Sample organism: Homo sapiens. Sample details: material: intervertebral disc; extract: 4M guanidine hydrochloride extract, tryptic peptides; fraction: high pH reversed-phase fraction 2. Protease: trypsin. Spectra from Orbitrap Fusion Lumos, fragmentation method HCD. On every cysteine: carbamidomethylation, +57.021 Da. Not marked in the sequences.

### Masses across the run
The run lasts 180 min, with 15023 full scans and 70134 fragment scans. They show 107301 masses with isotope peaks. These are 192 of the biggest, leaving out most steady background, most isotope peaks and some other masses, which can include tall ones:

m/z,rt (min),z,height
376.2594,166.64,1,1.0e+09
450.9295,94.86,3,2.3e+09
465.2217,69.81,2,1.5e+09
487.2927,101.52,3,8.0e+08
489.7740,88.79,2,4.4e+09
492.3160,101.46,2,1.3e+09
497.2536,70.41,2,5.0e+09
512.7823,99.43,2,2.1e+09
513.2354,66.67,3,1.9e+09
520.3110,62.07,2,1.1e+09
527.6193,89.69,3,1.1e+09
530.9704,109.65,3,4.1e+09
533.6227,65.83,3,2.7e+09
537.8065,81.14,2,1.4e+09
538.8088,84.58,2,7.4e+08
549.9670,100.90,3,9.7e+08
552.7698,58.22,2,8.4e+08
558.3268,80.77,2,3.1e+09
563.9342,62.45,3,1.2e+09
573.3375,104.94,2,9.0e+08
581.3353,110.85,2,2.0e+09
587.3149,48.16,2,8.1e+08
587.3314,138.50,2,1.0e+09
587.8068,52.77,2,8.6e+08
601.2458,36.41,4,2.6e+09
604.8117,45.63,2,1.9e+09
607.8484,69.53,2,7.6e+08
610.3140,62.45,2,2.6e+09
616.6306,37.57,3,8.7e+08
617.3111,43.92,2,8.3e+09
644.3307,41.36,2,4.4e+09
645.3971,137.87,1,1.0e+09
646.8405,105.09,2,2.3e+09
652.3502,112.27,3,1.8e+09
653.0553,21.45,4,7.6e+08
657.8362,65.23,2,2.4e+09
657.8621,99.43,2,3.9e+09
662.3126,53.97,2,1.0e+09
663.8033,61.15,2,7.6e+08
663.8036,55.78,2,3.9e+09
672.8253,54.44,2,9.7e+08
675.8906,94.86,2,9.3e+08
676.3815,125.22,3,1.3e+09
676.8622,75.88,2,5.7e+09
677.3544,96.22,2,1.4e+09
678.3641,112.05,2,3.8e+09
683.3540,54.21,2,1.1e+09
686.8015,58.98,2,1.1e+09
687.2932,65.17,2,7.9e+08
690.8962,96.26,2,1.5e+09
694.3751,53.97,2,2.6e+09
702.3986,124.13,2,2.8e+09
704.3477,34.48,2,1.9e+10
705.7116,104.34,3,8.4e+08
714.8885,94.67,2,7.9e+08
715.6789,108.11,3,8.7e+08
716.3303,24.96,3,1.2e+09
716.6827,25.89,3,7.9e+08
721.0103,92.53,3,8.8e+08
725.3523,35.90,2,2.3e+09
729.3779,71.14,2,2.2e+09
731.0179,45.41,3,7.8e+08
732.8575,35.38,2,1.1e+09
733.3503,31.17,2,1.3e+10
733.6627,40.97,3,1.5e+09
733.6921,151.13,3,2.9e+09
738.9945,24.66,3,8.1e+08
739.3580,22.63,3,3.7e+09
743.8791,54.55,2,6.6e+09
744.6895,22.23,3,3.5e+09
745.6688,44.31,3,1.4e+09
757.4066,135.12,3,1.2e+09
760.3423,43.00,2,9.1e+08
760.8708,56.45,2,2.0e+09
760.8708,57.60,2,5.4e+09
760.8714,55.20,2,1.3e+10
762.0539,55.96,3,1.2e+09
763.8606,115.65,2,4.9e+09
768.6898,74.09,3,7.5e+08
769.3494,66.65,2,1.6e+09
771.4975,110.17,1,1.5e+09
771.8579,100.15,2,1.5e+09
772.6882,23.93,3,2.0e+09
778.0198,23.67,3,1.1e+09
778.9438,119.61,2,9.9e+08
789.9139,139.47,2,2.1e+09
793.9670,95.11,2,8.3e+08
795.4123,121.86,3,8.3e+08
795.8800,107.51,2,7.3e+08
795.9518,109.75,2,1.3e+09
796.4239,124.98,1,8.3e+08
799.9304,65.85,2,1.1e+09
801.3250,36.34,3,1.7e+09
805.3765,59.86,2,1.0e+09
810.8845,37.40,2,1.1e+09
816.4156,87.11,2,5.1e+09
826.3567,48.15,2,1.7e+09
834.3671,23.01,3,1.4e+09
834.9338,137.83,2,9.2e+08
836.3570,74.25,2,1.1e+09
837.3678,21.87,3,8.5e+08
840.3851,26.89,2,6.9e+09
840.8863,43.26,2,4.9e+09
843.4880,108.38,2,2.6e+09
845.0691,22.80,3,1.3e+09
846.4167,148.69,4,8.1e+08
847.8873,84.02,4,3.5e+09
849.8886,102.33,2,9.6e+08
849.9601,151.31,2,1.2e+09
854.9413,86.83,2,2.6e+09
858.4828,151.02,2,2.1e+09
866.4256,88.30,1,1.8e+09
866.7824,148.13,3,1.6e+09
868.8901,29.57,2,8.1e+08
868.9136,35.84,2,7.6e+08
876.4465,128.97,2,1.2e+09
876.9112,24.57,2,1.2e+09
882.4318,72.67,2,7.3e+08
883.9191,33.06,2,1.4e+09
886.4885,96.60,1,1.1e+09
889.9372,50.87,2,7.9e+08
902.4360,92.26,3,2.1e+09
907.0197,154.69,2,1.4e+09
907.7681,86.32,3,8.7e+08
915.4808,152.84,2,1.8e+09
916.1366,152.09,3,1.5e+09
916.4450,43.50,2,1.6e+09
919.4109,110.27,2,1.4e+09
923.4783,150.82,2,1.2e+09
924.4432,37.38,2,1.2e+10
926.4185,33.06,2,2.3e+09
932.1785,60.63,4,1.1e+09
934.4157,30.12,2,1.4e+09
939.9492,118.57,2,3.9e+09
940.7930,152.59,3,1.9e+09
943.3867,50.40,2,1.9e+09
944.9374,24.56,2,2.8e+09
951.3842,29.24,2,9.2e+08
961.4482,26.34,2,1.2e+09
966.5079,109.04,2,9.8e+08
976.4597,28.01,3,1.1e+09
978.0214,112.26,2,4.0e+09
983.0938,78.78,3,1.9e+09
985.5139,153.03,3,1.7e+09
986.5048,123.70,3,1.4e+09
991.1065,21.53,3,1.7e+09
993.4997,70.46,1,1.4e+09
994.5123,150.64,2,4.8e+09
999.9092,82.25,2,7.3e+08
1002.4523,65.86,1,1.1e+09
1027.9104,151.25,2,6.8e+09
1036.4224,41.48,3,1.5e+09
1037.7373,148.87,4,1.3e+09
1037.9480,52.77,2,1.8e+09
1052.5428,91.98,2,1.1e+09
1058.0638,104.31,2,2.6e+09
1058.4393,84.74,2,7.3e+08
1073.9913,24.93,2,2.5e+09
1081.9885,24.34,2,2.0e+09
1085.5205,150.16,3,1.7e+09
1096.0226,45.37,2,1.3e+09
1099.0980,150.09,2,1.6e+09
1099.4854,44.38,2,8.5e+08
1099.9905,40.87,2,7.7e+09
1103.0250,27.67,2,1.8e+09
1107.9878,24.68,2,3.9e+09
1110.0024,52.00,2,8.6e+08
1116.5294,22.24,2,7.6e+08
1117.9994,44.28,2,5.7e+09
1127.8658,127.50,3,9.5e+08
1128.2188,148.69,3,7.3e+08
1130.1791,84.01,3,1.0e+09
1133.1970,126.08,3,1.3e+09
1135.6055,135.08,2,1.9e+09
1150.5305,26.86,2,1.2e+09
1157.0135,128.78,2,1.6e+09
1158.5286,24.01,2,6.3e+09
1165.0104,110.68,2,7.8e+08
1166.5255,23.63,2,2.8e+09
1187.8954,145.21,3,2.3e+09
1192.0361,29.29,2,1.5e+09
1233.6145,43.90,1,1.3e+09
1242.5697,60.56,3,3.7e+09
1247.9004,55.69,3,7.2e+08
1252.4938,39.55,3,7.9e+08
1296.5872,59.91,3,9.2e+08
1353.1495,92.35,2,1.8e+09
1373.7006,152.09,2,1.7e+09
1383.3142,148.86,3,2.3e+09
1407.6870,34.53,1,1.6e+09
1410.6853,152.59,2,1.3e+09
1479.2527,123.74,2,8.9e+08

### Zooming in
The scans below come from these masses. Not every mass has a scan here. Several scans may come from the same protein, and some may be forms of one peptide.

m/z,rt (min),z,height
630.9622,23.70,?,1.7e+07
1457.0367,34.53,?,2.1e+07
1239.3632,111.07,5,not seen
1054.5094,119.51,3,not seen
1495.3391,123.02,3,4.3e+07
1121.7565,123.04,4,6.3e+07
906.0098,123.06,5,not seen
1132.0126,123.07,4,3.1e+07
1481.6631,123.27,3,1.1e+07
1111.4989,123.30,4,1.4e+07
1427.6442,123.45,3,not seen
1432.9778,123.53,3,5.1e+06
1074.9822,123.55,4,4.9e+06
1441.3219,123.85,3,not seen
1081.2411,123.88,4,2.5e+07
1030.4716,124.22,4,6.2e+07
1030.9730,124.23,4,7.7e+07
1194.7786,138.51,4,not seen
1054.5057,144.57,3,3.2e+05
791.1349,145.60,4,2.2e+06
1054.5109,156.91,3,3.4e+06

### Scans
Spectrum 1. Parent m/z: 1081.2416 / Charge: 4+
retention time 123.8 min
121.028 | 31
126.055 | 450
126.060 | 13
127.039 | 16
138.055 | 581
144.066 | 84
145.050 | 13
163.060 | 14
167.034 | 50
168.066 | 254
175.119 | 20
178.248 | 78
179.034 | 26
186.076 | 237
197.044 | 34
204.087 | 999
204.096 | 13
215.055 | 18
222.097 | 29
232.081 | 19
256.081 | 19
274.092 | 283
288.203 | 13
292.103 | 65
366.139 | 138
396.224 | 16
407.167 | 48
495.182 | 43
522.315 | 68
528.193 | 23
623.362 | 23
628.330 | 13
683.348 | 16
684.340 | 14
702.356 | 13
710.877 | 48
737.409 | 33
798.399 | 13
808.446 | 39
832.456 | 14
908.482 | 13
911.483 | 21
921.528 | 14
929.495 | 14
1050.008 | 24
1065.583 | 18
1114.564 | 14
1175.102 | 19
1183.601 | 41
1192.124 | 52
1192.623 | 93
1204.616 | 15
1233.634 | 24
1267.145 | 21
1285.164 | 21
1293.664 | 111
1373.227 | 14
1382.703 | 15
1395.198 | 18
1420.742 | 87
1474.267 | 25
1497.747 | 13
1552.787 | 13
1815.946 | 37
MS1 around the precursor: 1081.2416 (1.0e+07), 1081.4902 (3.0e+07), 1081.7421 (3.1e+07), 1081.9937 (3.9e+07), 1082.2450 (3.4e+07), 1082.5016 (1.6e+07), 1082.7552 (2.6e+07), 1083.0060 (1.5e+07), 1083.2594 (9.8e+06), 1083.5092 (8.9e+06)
Candidates, best first:
- LGLSFNSISAVDN(HexNAc5Hex3Fuc1NeuAc1)GSLANTPHLR, probability 90%
Source protein: Decorin (DCN, P07585)
Ions assigned:
mz,ion
138.06,HexNAc fragment oxonium
144.07,HexNAc fragment oxonium
168.07,HexNAc-2H2O oxonium
175.12,y(1)
186.08,HexNAc-H2O oxonium
204.09,HexNAc oxonium
274.09,NeuAc-H2O oxonium
288.20,y(2)
292.10,NeuAc oxonium
366.14,HexHexNAc oxonium
522.32,y(4)
528.19,Hex2HexNAc oxonium
623.36,y(5)
737.41,y(6)
808.45,y(7)
832.46,b(8)
921.53,y(8)
1065.58,y(10)
1192.12,Y0^2+
1192.62,Y0^2+ isotope
1204.62,b(12)
1293.66,Y1^2+
1395.20,Y2^2+

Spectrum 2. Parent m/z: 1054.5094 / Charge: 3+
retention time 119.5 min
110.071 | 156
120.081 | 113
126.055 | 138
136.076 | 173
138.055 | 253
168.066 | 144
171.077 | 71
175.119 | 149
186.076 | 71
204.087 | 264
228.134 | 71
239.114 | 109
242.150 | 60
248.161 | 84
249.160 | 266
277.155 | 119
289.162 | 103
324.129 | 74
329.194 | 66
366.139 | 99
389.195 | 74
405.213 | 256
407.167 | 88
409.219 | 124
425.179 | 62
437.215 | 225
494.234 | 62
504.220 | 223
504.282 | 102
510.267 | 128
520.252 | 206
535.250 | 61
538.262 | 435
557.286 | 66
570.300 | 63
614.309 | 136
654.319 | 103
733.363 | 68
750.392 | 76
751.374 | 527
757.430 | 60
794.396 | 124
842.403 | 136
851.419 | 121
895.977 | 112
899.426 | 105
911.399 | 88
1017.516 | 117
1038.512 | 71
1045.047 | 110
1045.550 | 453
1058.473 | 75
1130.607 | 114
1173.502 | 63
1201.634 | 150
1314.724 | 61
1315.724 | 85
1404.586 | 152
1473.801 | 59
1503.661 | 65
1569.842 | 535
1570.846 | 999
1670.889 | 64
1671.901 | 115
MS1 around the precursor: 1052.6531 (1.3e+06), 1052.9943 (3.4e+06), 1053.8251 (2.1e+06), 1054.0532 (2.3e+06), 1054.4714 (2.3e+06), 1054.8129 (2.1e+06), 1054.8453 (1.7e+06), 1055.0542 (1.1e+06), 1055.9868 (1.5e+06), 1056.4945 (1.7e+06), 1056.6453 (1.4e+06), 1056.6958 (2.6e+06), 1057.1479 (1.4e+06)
Candidates, best first:
- YIQVVYLHNNNISVVGSSDFCPPGHN(deam)TK with an M+1 precursor, probability 85%
Source protein: Decorin (DCN, P07585)
Ions assigned:
mz,ion
110.07,imm. H
120.08,imm. F
136.08,imm. Y
248.16,y(2)
249.16,a(2)
277.16,b(2)
389.20,internal PPGH
405.21,b(3)
407.17,internal PGHN(deam)
504.22,internal PPGHN(deam)
504.28,b(4)
557.29,b(9)-NH3^2+
614.31,b(10)-NH3^2+
654.32,y(6)
733.36,y(7)-H2O
751.37,y(7)
911.40,y(8)
1058.47,y(9)
1130.61,b(9)
1173.50,y(10)
1404.59,y(13)
1503.66,y(14)

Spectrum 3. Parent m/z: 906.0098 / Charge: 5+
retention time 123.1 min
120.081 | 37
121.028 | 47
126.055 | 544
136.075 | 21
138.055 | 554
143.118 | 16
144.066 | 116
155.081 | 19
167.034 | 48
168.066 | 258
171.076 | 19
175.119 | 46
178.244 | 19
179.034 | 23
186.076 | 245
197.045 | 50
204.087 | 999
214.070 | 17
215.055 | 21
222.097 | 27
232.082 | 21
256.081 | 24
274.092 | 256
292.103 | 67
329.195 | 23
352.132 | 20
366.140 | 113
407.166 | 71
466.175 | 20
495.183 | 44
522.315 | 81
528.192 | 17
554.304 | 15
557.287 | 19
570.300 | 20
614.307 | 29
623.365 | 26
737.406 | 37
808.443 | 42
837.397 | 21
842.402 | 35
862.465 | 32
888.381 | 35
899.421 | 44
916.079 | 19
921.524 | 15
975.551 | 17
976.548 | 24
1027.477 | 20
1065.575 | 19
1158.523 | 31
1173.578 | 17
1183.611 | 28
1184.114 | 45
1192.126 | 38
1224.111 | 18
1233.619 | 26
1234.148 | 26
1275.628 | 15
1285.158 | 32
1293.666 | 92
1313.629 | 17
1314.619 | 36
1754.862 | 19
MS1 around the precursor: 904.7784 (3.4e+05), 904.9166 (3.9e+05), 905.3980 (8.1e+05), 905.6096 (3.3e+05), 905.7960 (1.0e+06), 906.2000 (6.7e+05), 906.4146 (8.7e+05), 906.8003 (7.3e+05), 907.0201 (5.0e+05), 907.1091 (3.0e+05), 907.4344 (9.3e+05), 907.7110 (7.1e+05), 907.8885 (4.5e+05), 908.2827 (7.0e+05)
Candidates, best first:
- LGLSFNSISAVDNGSLANTPHLR with an N-glycan of about 2143 Da, composition not settled, probability 90%
Source protein: Decorin (DCN, P07585)
Ions assigned:
mz,ion
120.08,imm. F
138.06,HexNAc fragment oxonium
143.12,a(2)
144.07,HexNAc fragment oxonium
168.07,HexNAc-2H2O oxonium
175.12,y(1)
186.08,HexNAc-H2O oxonium
204.09,HexNAc oxonium
366.14,HexHexNAc oxonium
522.32,y(4)
528.19,Hex2HexNAc oxonium
623.37,y(5)
737.41,y(6)
808.44,y(7)
921.52,y(8)
1065.58,y(10)
1192.13,Y0^2+
1293.67,Y1^2+

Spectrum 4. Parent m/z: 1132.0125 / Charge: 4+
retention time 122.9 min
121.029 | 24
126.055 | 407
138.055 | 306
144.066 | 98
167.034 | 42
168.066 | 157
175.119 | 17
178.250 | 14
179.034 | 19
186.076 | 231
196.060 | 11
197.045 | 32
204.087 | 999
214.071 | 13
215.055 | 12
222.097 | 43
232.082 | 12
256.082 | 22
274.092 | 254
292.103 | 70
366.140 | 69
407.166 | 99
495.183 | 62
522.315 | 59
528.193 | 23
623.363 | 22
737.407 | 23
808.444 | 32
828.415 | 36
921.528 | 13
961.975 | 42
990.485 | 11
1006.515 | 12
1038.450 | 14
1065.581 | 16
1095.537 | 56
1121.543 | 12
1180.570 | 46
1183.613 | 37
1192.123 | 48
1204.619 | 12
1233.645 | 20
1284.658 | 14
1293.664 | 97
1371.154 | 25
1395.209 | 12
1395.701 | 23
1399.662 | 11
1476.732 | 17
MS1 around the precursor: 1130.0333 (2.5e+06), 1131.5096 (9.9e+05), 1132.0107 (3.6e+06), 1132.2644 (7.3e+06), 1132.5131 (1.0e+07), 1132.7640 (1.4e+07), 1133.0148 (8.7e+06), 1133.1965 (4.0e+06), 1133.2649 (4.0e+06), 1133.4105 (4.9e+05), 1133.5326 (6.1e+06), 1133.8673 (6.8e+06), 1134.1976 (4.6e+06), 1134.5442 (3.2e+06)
Candidates, best first:
- LGLSFNSISAVDNGSLANTPHLR plus an N-glycan near 2142 Da; its composition is open, probability 90%
Source protein: Decorin (DCN, P07585)
Ions assigned:
mz,ion
138.06,HexNAc fragment oxonium
144.07,HexNAc fragment oxonium
168.07,HexNAc-2H2O oxonium
175.12,y(1)
186.08,HexNAc-H2O oxonium
204.09,HexNAc oxonium
274.09,NeuAc-H2O oxonium
292.10,NeuAc oxonium
366.14,HexHexNAc oxonium
522.32,y(4)
528.19,Hex2HexNAc oxonium
623.36,y(5)
737.41,y(6)
808.44,y(7)
921.53,y(8)
1065.58,y(10)
1192.12,Y0^2+
1204.62,b(12)
1293.66,Y1^2+
1395.21,Y2^2+
1395.70,Y2^2+ isotope

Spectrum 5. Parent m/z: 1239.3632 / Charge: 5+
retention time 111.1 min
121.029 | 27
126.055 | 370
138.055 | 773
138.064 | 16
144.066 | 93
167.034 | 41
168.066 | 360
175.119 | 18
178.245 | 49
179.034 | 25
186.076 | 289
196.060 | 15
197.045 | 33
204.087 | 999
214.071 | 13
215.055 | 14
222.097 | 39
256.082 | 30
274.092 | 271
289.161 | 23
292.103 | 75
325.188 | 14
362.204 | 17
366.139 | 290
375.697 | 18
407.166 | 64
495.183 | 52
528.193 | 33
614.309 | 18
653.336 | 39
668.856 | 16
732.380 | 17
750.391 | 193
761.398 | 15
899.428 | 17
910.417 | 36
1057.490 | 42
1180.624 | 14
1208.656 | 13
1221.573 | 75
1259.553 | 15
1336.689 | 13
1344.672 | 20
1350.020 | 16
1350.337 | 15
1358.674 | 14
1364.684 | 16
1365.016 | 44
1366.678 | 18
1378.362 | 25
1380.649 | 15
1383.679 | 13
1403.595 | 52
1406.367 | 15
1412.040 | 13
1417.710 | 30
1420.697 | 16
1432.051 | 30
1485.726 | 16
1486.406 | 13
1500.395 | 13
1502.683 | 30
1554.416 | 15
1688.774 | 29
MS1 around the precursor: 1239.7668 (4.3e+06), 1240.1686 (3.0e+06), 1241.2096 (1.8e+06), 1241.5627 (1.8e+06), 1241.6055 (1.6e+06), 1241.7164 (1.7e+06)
Candidates, best first:
- VPGGLAEHKYIQVVYLHNNNISVVGSSDFCPPGHNTK with an N-glycan of about 2143 Da, composition not settled, taking the precursor as the M+2 isotope peak, probability 90%
Source protein: Decorin (DCN, P07585)
Ions assigned:
mz,ion
138.06,HexNAc fragment oxonium
144.07,HexNAc fragment oxonium
168.07,HexNAc-2H2O oxonium
186.08,HexNAc-H2O oxonium
204.09,HexNAc oxonium
325.19,internal PGGL
362.20,y(3)
366.14,HexHexNAc oxonium
375.70,y(7)^2+
528.19,Hex2HexNAc oxonium
653.34,y(6)
732.38,y(7)-H2O
750.39,y(7)
761.40,b(8)
910.42,y(8)
1057.49,y(9)
1180.62,b(21)^2+
1259.55,y(11)
1350.02,Y0^3+
1403.60,y(13)
1417.71,Y1^3+
1502.68,y(14)
1688.77,y(16)

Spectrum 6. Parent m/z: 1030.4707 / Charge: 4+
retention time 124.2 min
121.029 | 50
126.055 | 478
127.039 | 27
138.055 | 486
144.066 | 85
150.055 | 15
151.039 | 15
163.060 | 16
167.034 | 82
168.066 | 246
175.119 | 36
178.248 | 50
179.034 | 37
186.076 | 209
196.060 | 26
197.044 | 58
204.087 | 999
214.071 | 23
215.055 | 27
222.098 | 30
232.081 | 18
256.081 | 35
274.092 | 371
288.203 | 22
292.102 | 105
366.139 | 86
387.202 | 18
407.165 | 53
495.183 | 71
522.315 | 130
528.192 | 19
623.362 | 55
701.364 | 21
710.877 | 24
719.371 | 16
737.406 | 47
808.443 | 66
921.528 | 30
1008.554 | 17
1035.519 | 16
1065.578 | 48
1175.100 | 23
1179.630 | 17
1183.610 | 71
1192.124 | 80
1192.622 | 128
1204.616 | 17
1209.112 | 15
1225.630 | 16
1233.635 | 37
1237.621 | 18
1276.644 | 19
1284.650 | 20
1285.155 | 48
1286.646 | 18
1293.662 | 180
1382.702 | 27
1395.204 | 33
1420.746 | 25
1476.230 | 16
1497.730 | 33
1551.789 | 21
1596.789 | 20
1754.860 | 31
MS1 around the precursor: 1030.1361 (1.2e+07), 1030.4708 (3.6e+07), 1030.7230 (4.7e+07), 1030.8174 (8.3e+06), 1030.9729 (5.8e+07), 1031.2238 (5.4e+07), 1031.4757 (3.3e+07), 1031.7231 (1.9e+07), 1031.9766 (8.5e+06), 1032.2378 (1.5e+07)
Candidates, best first:
- LGLSFNSISAVDNGSLANTPHLR with an N-glycan of about 1736 Da, composition not settled, probability 90%
Source protein: Decorin (DCN, P07585)
Ions assigned:
mz,ion
138.06,HexNAc fragment oxonium
144.07,HexNAc fragment oxonium
168.07,HexNAc-2H2O oxonium
175.12,y(1)
186.08,HexNAc-H2O oxonium
204.09,HexNAc oxonium
274.09,NeuAc-H2O oxonium
288.20,y(2)
292.10,NeuAc oxonium
366.14,HexHexNAc oxonium
522.32,y(4)
528.19,Hex2HexNAc oxonium
623.36,y(5)
701.36,b(7)-H2O
719.37,b(7)
737.41,y(6)
808.44,y(7)
921.53,y(8)
1008.55,y(9)
1065.58,y(10)
1179.63,y(11)
1192.12,Y0^2+
1192.62,Y0^2+ isotope
1204.62,b(12)
1276.64,y(12)-H2O
1293.66,Y1^2+
1395.20,Y2^2+
1476.23,Y3^2+
1551.79,y(15)

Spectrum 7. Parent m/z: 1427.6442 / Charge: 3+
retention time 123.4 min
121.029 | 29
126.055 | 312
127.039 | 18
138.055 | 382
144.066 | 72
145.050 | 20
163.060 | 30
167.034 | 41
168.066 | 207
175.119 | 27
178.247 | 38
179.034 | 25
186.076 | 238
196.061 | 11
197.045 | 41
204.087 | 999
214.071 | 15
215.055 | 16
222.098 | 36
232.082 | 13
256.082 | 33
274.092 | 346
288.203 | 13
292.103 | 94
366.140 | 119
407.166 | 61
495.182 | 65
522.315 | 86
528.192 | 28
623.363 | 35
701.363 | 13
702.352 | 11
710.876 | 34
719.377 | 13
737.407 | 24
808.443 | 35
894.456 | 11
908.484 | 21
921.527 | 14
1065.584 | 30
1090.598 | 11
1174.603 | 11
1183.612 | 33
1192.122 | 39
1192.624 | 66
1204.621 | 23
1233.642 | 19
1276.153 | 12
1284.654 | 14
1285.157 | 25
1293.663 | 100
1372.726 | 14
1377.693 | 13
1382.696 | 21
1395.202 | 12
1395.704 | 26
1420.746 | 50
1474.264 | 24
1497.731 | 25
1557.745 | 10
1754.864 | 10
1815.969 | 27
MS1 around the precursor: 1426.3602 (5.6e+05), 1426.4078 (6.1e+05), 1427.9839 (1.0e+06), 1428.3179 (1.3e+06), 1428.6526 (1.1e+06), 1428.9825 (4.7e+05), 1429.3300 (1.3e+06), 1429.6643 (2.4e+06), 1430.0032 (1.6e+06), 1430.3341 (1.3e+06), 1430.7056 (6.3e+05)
Candidates, best first:
- LGLSFNSISAVDNGSLANTPHLR carrying about 1898 Da of N-glycan of unsettled composition, probability 90%
Source protein: Decorin (DCN, P07585)
Ions assigned:
mz,ion
138.06,HexNAc fragment oxonium
144.07,HexNAc fragment oxonium
168.07,HexNAc-2H2O oxonium
175.12,y(1)
186.08,HexNAc-H2O oxonium
204.09,HexNAc oxonium
274.09,NeuAc-H2O oxonium
288.20,y(2)
292.10,NeuAc oxonium
366.14,HexHexNAc oxonium
522.32,y(4)
528.19,Hex2HexNAc oxonium
623.36,y(5)
701.36,b(7)-H2O
702.35,b(7)-NH3
719.38,b(7)
737.41,y(6)
808.44,y(7)
921.53,y(8)
1065.58,y(10)
1192.12,Y0^2+
1192.62,Y0^2+ isotope
1204.62,b(12)
1293.66,Y1^2+
1395.20,Y2^2+
1395.70,Y2^2+ isotope

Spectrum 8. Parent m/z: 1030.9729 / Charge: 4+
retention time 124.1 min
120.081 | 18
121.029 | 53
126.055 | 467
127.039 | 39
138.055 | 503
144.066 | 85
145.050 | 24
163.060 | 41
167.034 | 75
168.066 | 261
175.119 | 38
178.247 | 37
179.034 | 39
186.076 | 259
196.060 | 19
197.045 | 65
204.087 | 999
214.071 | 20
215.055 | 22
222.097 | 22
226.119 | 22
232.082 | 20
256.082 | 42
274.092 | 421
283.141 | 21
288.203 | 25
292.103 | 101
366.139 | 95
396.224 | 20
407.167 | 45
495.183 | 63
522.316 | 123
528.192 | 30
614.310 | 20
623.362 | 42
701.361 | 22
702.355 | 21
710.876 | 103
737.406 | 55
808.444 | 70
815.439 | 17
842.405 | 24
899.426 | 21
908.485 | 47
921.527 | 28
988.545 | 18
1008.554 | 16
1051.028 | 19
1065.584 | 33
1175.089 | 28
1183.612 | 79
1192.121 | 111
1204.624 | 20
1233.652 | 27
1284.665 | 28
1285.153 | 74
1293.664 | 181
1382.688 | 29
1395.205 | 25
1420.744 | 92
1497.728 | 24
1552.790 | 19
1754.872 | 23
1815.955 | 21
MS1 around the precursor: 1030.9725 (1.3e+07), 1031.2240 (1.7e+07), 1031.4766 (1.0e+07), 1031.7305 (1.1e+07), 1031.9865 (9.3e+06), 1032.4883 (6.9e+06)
Candidates, best first:
- LGLSFNSISAVDNGSLANTPHLR, glycosylated (about 1737 Da of glycan, composition uncertain), taking the precursor as the M+1 isotope peak, probability 90%
Source protein: Decorin (DCN, P07585)
Ions assigned:
mz,ion
120.08,imm. F
138.06,HexNAc fragment oxonium
144.07,HexNAc fragment oxonium
168.07,HexNAc-2H2O oxonium
175.12,y(1)
186.08,HexNAc-H2O oxonium
204.09,HexNAc oxonium
288.20,y(2)
366.14,HexHexNAc oxonium
522.32,y(4)
528.19,Hex2HexNAc oxonium
623.36,y(5)
701.36,b(7)-H2O
737.41,y(6)
808.44,y(7)
921.53,y(8)
1008.55,y(9)
1065.58,y(10)
1192.12,Y0^2+
1204.62,b(12)
1293.66,Y1^2+
1395.21,Y2^2+

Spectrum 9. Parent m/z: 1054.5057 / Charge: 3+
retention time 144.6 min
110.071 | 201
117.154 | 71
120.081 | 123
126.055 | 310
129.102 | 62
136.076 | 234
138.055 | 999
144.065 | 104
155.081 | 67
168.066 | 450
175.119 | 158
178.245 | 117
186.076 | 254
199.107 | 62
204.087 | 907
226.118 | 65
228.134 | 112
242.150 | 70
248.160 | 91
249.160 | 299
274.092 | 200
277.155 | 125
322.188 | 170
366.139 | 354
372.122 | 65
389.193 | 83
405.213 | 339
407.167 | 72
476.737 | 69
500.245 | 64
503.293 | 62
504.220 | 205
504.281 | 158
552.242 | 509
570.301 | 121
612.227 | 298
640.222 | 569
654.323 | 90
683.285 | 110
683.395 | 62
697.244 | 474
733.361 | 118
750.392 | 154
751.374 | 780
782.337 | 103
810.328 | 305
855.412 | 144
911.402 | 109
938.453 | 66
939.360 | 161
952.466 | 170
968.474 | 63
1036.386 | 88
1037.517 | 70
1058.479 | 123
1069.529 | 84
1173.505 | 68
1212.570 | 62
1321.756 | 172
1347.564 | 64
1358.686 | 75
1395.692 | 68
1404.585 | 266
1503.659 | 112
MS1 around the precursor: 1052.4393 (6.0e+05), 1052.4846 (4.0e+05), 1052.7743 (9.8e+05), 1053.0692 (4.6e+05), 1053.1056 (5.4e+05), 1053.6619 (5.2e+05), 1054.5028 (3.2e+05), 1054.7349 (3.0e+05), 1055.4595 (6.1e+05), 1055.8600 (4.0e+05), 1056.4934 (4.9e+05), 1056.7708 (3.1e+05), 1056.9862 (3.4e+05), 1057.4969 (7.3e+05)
Candidates, best first:
- YIQVVYLHNNN(deam)ISVVGSSDFCPPGHN(deam)TK, probability 20%
- YIQVVYLHN(deam)NNISVVGSSDFCPPGHN(deam)TK, probability 20%
- YIQVVYLHNN(deam)NISVVGSSDFCPPGHN(deam)TK, probability 15%
- YIQVVYLHNNNISVVGSSDFCPPGHN(deam)TK with an M+1 precursor, probability 15%
Source protein: Decorin (DCN, P07585), if the peptide is right
Ions assigned, assuming the first:
mz,ion
110.07,imm. H
120.08,imm. F
129.10,y(1)-H2O
136.08,imm. Y
248.16,y(2)
249.16,a(2)
277.16,b(2)
389.19,internal PPGH
405.21,b(3)
407.17,internal PGHN(deam)
500.25,y(4)
504.22,internal PPGHN(deam)
504.28,b(4)
654.32,y(6)
733.36,y(7)-H2O
751.37,y(7)
911.40,y(8)
1058.48,y(9)
1173.51,y(10)
1347.56,y(12)
1404.59,y(13)
1503.66,y(14)

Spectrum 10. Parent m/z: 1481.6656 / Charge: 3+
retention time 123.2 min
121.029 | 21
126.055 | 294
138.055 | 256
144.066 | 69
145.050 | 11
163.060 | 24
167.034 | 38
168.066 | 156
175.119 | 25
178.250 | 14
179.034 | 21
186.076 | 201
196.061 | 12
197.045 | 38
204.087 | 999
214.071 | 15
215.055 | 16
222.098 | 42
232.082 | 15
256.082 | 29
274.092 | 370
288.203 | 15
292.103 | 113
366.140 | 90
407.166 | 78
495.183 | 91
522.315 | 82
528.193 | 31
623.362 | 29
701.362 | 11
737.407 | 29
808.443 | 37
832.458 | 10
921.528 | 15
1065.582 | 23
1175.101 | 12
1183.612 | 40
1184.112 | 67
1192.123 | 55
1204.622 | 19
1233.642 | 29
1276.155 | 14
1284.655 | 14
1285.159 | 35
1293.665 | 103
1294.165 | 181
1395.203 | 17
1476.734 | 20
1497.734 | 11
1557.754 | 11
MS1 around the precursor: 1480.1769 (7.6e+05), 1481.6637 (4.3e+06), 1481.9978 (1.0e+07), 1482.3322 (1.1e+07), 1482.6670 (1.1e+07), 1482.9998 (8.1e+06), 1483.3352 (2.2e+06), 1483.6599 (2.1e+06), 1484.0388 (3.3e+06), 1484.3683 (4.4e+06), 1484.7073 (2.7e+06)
Candidates, best first:
- LGLSFNSISAVDNGSLANTPHLR plus an N-glycan near 2060 Da; its composition is open, probability 90%
Source protein: Decorin (DCN, P07585)
Ions assigned:
mz,ion
138.06,HexNAc fragment oxonium
144.07,HexNAc fragment oxonium
168.07,HexNAc-2H2O oxonium
175.12,y(1)
186.08,HexNAc-H2O oxonium
204.09,HexNAc oxonium
274.09,NeuAc-H2O oxonium
288.20,y(2)
292.10,NeuAc oxonium
366.14,HexHexNAc oxonium
522.32,y(4)
528.19,Hex2HexNAc oxonium
623.36,y(5)
701.36,b(7)-H2O
737.41,y(6)
808.44,y(7)
832.46,b(8)
921.53,y(8)
1065.58,y(10)
1192.12,Y0^2+
1204.62,b(12)
1293.67,Y1^2+
1294.17,Y1^2+ isotope
1395.20,Y2^2+

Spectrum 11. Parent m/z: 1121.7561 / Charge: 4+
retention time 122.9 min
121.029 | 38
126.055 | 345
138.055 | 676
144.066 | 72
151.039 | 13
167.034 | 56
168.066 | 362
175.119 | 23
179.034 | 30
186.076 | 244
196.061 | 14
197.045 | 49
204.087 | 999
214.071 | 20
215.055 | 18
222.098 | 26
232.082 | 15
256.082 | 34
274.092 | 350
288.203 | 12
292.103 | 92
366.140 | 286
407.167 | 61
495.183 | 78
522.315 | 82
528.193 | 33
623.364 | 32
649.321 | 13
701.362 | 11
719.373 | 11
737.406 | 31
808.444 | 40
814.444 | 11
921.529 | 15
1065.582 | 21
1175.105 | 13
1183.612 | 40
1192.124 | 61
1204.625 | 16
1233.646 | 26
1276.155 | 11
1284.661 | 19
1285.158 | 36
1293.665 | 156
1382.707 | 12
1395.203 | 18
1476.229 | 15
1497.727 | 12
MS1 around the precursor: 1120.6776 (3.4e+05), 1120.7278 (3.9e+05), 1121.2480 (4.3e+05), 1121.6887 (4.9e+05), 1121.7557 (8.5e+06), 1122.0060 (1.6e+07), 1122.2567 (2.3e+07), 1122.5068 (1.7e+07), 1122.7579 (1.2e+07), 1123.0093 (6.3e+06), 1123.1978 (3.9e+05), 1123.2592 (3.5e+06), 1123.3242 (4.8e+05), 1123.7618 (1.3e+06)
Candidates, best first:
- LGLSFNSISAVDNGSLANTPHLR, glycosylated (about 2101 Da of glycan, composition uncertain), probability 90%
Source protein: Decorin (DCN, P07585)
Ions assigned:
mz,ion
138.06,HexNAc fragment oxonium
144.07,HexNAc fragment oxonium
168.07,HexNAc-2H2O oxonium
175.12,y(1)
186.08,HexNAc-H2O oxonium
204.09,HexNAc oxonium
274.09,NeuAc-H2O oxonium
288.20,y(2)
292.10,NeuAc oxonium
366.14,HexHexNAc oxonium
522.32,y(4)
528.19,Hex2HexNAc oxonium
623.36,y(5)
701.36,b(7)-H2O
719.37,b(7)
737.41,y(6)
808.44,y(7)
814.44,b(8)-H2O
921.53,y(8)
1065.58,y(10)
1192.12,Y0^2+
1204.63,b(12)
1293.67,Y1^2+
1395.20,Y2^2+
1476.23,Y3^2+

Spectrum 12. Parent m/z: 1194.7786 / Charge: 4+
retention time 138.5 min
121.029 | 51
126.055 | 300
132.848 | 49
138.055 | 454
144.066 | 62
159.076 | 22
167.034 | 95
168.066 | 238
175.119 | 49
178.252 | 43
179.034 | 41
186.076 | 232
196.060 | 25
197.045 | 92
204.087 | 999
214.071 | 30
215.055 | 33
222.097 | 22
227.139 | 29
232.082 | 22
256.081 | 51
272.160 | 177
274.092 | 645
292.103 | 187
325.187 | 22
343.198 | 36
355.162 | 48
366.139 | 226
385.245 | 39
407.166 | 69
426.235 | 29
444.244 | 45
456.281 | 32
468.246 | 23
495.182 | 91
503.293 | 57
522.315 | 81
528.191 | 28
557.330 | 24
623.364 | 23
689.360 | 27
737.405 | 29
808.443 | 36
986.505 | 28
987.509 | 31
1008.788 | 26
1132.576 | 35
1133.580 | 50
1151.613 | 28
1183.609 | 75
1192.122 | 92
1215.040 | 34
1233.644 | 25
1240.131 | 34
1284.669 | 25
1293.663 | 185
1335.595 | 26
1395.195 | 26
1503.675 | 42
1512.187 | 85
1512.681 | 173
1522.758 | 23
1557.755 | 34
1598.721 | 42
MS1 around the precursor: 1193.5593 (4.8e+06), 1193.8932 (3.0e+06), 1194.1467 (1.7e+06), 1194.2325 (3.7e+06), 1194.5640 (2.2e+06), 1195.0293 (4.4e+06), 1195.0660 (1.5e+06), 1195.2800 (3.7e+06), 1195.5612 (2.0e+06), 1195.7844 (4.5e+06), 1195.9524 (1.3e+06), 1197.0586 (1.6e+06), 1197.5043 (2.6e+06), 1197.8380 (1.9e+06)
Candidates, best first:
- LGLSFNSISAVDNGSLANTPHLR plus an N-glycan near 2393 Da; its composition is open, probability 90%
Source protein: Decorin (DCN, P07585)
Ions assigned:
mz,ion
138.06,HexNAc fragment oxonium
144.07,HexNAc fragment oxonium
159.08,internal SA
168.07,HexNAc-2H2O oxonium
175.12,y(1)
186.08,HexNAc-H2O oxonium
204.09,HexNAc oxonium
272.16,internal ISA
274.09,NeuAc-H2O oxonium
292.10,NeuAc oxonium
366.14,HexHexNAc oxonium
522.32,y(4)
528.19,Hex2HexNAc oxonium
623.36,y(5)
737.41,y(6)
808.44,y(7)
1192.12,Y0^2+
1293.66,Y1^2+
1395.20,Y2^2+

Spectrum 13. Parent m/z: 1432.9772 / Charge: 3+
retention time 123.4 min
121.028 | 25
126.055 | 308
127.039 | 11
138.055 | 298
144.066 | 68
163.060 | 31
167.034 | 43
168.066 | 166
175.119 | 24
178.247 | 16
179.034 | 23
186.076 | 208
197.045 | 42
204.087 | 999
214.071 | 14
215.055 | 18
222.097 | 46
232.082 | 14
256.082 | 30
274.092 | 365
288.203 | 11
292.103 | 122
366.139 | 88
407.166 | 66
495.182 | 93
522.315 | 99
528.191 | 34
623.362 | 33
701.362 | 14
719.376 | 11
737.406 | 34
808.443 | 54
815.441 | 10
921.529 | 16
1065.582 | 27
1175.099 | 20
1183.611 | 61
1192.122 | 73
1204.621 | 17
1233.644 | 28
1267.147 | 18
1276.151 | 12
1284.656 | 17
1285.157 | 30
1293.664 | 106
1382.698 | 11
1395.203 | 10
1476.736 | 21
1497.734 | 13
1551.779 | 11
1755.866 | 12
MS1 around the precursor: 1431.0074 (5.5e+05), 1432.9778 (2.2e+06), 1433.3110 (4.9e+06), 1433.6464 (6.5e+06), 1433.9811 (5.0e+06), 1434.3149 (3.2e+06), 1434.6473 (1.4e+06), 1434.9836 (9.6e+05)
Candidates, best first:
- LGLSFNSISAVDN(HexNAc4Hex5NeuAc1)GSLANTPHLR, probability 90%
Source protein: Decorin (DCN, P07585)
Ions assigned:
mz,ion
138.06,HexNAc fragment oxonium
144.07,HexNAc fragment oxonium
168.07,HexNAc-2H2O oxonium
175.12,y(1)
186.08,HexNAc-H2O oxonium
204.09,HexNAc oxonium
274.09,NeuAc-H2O oxonium
288.20,y(2)
292.10,NeuAc oxonium
366.14,HexHexNAc oxonium
522.32,y(4)
528.19,Hex2HexNAc oxonium
623.36,y(5)
701.36,b(7)-H2O
719.38,b(7)
737.41,y(6)
808.44,y(7)
921.53,y(8)
1065.58,y(10)
1192.12,Y0^2+
1204.62,b(12)
1293.66,Y1^2+
1395.20,Y2^2+
1551.78,y(15)

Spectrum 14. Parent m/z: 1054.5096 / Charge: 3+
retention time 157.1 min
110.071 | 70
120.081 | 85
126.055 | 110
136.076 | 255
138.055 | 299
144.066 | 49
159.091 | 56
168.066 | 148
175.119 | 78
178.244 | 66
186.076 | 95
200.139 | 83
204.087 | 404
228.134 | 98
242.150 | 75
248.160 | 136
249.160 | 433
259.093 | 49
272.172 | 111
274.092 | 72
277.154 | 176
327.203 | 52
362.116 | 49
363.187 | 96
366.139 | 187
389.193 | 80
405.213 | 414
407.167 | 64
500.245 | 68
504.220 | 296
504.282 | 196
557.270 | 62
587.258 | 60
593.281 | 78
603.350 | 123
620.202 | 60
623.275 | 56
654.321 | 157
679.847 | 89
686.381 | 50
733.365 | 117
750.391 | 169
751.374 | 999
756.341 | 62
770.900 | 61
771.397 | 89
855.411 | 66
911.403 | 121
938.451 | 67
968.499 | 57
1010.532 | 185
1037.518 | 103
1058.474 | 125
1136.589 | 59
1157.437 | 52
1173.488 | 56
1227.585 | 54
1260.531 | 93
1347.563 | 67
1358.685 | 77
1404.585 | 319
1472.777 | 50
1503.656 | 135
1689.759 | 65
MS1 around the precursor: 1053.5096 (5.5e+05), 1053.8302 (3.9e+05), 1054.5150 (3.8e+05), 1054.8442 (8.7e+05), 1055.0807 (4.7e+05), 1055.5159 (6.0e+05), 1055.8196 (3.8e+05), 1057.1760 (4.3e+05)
Candidates, best first:
- YIQVVYLHNNNISVVGSSDFCPPGHN(deam)TK with an M+1 precursor, probability 90%
Source protein: Decorin (DCN, P07585)
Ions assigned:
mz,ion
110.07,imm. H
120.08,imm. F
136.08,imm. Y
200.14,internal QV-CO
228.13,internal QV
242.15,internal IQ
248.16,y(2)
249.16,a(2)
277.15,b(2)
327.20,internal QVV
363.19,y(3)
389.19,internal PPGH
405.21,b(3)
407.17,internal PGHN(deam)
500.25,y(4)
504.22,internal PPGHN(deam)
504.28,b(4)
557.27,y(5)
587.26,y(10)^2+
603.35,b(5)
654.32,y(6)
679.85,b(11)^2+
733.37,y(7)-H2O
751.37,y(7)
770.90,b(13)-H2O^2+
771.40,b(13)-NH3^2+
911.40,y(8)
1058.47,y(9)
1260.53,y(11)
1347.56,y(12)
1358.69,b(11)
1404.59,y(13)
1503.66,y(14)
1689.76,y(16)

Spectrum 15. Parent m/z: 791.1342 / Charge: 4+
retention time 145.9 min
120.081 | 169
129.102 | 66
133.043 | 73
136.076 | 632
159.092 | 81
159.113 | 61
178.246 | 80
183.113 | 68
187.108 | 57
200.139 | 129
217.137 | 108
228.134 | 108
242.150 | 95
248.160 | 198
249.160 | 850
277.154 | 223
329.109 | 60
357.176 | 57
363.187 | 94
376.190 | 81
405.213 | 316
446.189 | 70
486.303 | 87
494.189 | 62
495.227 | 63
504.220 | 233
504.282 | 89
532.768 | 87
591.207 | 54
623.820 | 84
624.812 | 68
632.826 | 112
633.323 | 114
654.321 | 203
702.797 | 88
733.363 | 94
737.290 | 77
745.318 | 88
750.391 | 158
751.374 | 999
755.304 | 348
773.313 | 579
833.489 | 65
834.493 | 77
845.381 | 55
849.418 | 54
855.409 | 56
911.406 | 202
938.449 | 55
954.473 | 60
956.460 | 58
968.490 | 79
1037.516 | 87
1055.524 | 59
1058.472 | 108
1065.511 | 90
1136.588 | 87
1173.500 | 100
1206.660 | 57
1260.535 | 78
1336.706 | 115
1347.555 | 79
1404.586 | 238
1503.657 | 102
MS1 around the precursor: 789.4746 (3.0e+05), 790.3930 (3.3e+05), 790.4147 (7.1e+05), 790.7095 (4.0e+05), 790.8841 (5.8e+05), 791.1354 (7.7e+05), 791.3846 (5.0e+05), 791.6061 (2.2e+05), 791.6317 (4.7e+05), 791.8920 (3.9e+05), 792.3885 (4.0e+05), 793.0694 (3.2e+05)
Candidates, best first:
- YIQVVYLHNNNISVVGSSDFCPPGHN(deam)TK with an M+1 precursor, probability 85%
Source protein: Decorin (DCN, P07585)
Ions assigned:
mz,ion
120.08,imm. F
129.10,y(1)-H2O
133.04,imm. C(cam)
136.08,imm. Y
159.11,internal SV-CO
187.11,internal SV
200.14,internal QV-CO
228.13,internal QV
242.15,internal IQ
248.16,y(2)
249.16,a(2)
277.15,b(2)
363.19,y(3)
376.19,y(7)^2+
405.21,b(3)
504.22,internal PPGHN(deam)
504.28,b(4)
654.32,y(6)
702.80,y(13)^2+
733.36,y(7)-H2O
751.37,y(7)
845.38,y(16)^2+
911.41,y(8)
1058.47,y(9)
1173.50,y(10)
1260.54,y(11)
1347.56,y(12)
1404.59,y(13)
1503.66,y(14)

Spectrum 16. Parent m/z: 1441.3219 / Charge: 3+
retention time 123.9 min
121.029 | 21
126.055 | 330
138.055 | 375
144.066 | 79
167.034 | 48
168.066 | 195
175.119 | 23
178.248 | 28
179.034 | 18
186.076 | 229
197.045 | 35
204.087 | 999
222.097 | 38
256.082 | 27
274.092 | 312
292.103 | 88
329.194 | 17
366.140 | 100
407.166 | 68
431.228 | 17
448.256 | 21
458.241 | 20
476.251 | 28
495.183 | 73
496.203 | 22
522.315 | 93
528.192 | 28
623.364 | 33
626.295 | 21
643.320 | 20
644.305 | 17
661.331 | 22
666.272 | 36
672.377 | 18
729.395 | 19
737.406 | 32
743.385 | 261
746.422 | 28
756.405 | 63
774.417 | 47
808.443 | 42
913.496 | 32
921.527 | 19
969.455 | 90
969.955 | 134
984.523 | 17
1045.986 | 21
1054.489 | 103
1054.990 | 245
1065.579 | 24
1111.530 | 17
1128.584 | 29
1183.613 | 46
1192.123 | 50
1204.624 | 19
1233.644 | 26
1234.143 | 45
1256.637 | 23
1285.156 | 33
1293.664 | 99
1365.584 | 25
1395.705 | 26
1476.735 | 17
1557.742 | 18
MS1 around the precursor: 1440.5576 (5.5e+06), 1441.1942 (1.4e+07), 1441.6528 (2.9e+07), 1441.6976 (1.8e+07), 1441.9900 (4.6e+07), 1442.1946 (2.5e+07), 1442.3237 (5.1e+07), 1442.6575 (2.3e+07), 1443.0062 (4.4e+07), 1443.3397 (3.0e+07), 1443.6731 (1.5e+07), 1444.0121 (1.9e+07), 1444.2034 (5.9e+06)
Candidates, best first:
- LGLSFNSISAVDNGSLANTPHLR, glycosylated (about 1939 Da of glycan, composition uncertain), probability 90%
Source protein: Decorin (DCN, P07585)
Ions assigned:
mz,ion
138.06,HexNAc fragment oxonium
144.07,HexNAc fragment oxonium
168.07,HexNAc-2H2O oxonium
175.12,y(1)
186.08,HexNAc-H2O oxonium
204.09,HexNAc oxonium
274.09,NeuAc-H2O oxonium
292.10,NeuAc oxonium
366.14,HexHexNAc oxonium
522.32,y(4)
528.19,Hex2HexNAc oxonium
623.36,y(5)
737.41,y(6)
808.44,y(7)
921.53,y(8)
1065.58,y(10)
1192.12,Y0^2+
1204.62,b(12)
1293.66,Y1^2+

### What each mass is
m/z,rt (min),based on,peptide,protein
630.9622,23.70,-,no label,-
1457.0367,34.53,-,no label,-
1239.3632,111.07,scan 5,"VPGGLAEHKYIQVVYLHNNNISVVGSSDFCPPGHNTK carrying about 2143 Da of N-glycan of unsettled composition, taking the precursor as the M+2 isotope peak",DCN
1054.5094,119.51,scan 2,YIQVVYLHNNNISVVGSSDFCPPGHN(deam)TK with an M+1 precursor,DCN
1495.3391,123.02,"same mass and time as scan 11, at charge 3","LGLSFNSISAVDNGSLANTPHLR, glycosylated (about 2101 Da of glycan, composition uncertain)",DCN
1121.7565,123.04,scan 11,LGLSFNSISAVDNGSLANTPHLR carrying about 2101 Da of N-glycan of unsettled composition,DCN
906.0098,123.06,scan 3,"LGLSFNSISAVDNGSLANTPHLR with an N-glycan of about 2143 Da, composition not settled",DCN
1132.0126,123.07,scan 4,"LGLSFNSISAVDNGSLANTPHLR, glycosylated (about 2142 Da of glycan, composition uncertain)",DCN
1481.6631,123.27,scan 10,LGLSFNSISAVDNGSLANTPHLR plus an N-glycan near 2060 Da; its composition is open,DCN
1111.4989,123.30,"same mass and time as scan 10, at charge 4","LGLSFNSISAVDNGSLANTPHLR with an N-glycan of about 2060 Da, composition not settled",DCN
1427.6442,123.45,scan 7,"LGLSFNSISAVDNGSLANTPHLR with an N-glycan of about 1898 Da, composition not settled",DCN
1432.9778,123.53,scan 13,LGLSFNSISAVDN(HexNAc4Hex5NeuAc1)GSLANTPHLR,DCN
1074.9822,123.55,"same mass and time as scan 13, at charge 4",LGLSFNSISAVDN(HexNAc4Hex5NeuAc1)GSLANTPHLR,DCN
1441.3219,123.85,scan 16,"LGLSFNSISAVDNGSLANTPHLR with an N-glycan of about 1939 Da, composition not settled",DCN
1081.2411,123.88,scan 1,LGLSFNSISAVDN(HexNAc5Hex3Fuc1NeuAc1)GSLANTPHLR,DCN
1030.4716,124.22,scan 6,LGLSFNSISAVDNGSLANTPHLR plus an N-glycan near 1736 Da; its composition is open,DCN
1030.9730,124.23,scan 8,"LGLSFNSISAVDNGSLANTPHLR carrying about 1737 Da of N-glycan of unsettled composition, taking the precursor as the M+1 isotope peak",DCN
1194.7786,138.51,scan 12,LGLSFNSISAVDNGSLANTPHLR carrying about 2393 Da of N-glycan of unsettled composition,DCN
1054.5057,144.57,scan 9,YIQVVYLHNNN(deam)ISVVGSSDFCPPGHN(deam)TK (only a guess),"DCN, if the peptide is right"
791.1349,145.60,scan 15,YIQVVYLHNNNISVVGSSDFCPPGHN(deam)TK with an M+1 precursor,DCN
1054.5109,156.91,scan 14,YIQVVYLHNNNISVVGSSDFCPPGHN(deam)TK with an M+1 precursor,DCN

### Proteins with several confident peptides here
- Scans 1, 2, 3, 4, 5, 6, 7, 8, 10, 11, 12, 13, 14, 15 and 16: 3 peptides of Decorin (DCN, P07585). These scans cover residues 250-272 and 284-320 of its 359 residues. Scan 9 may belong here too.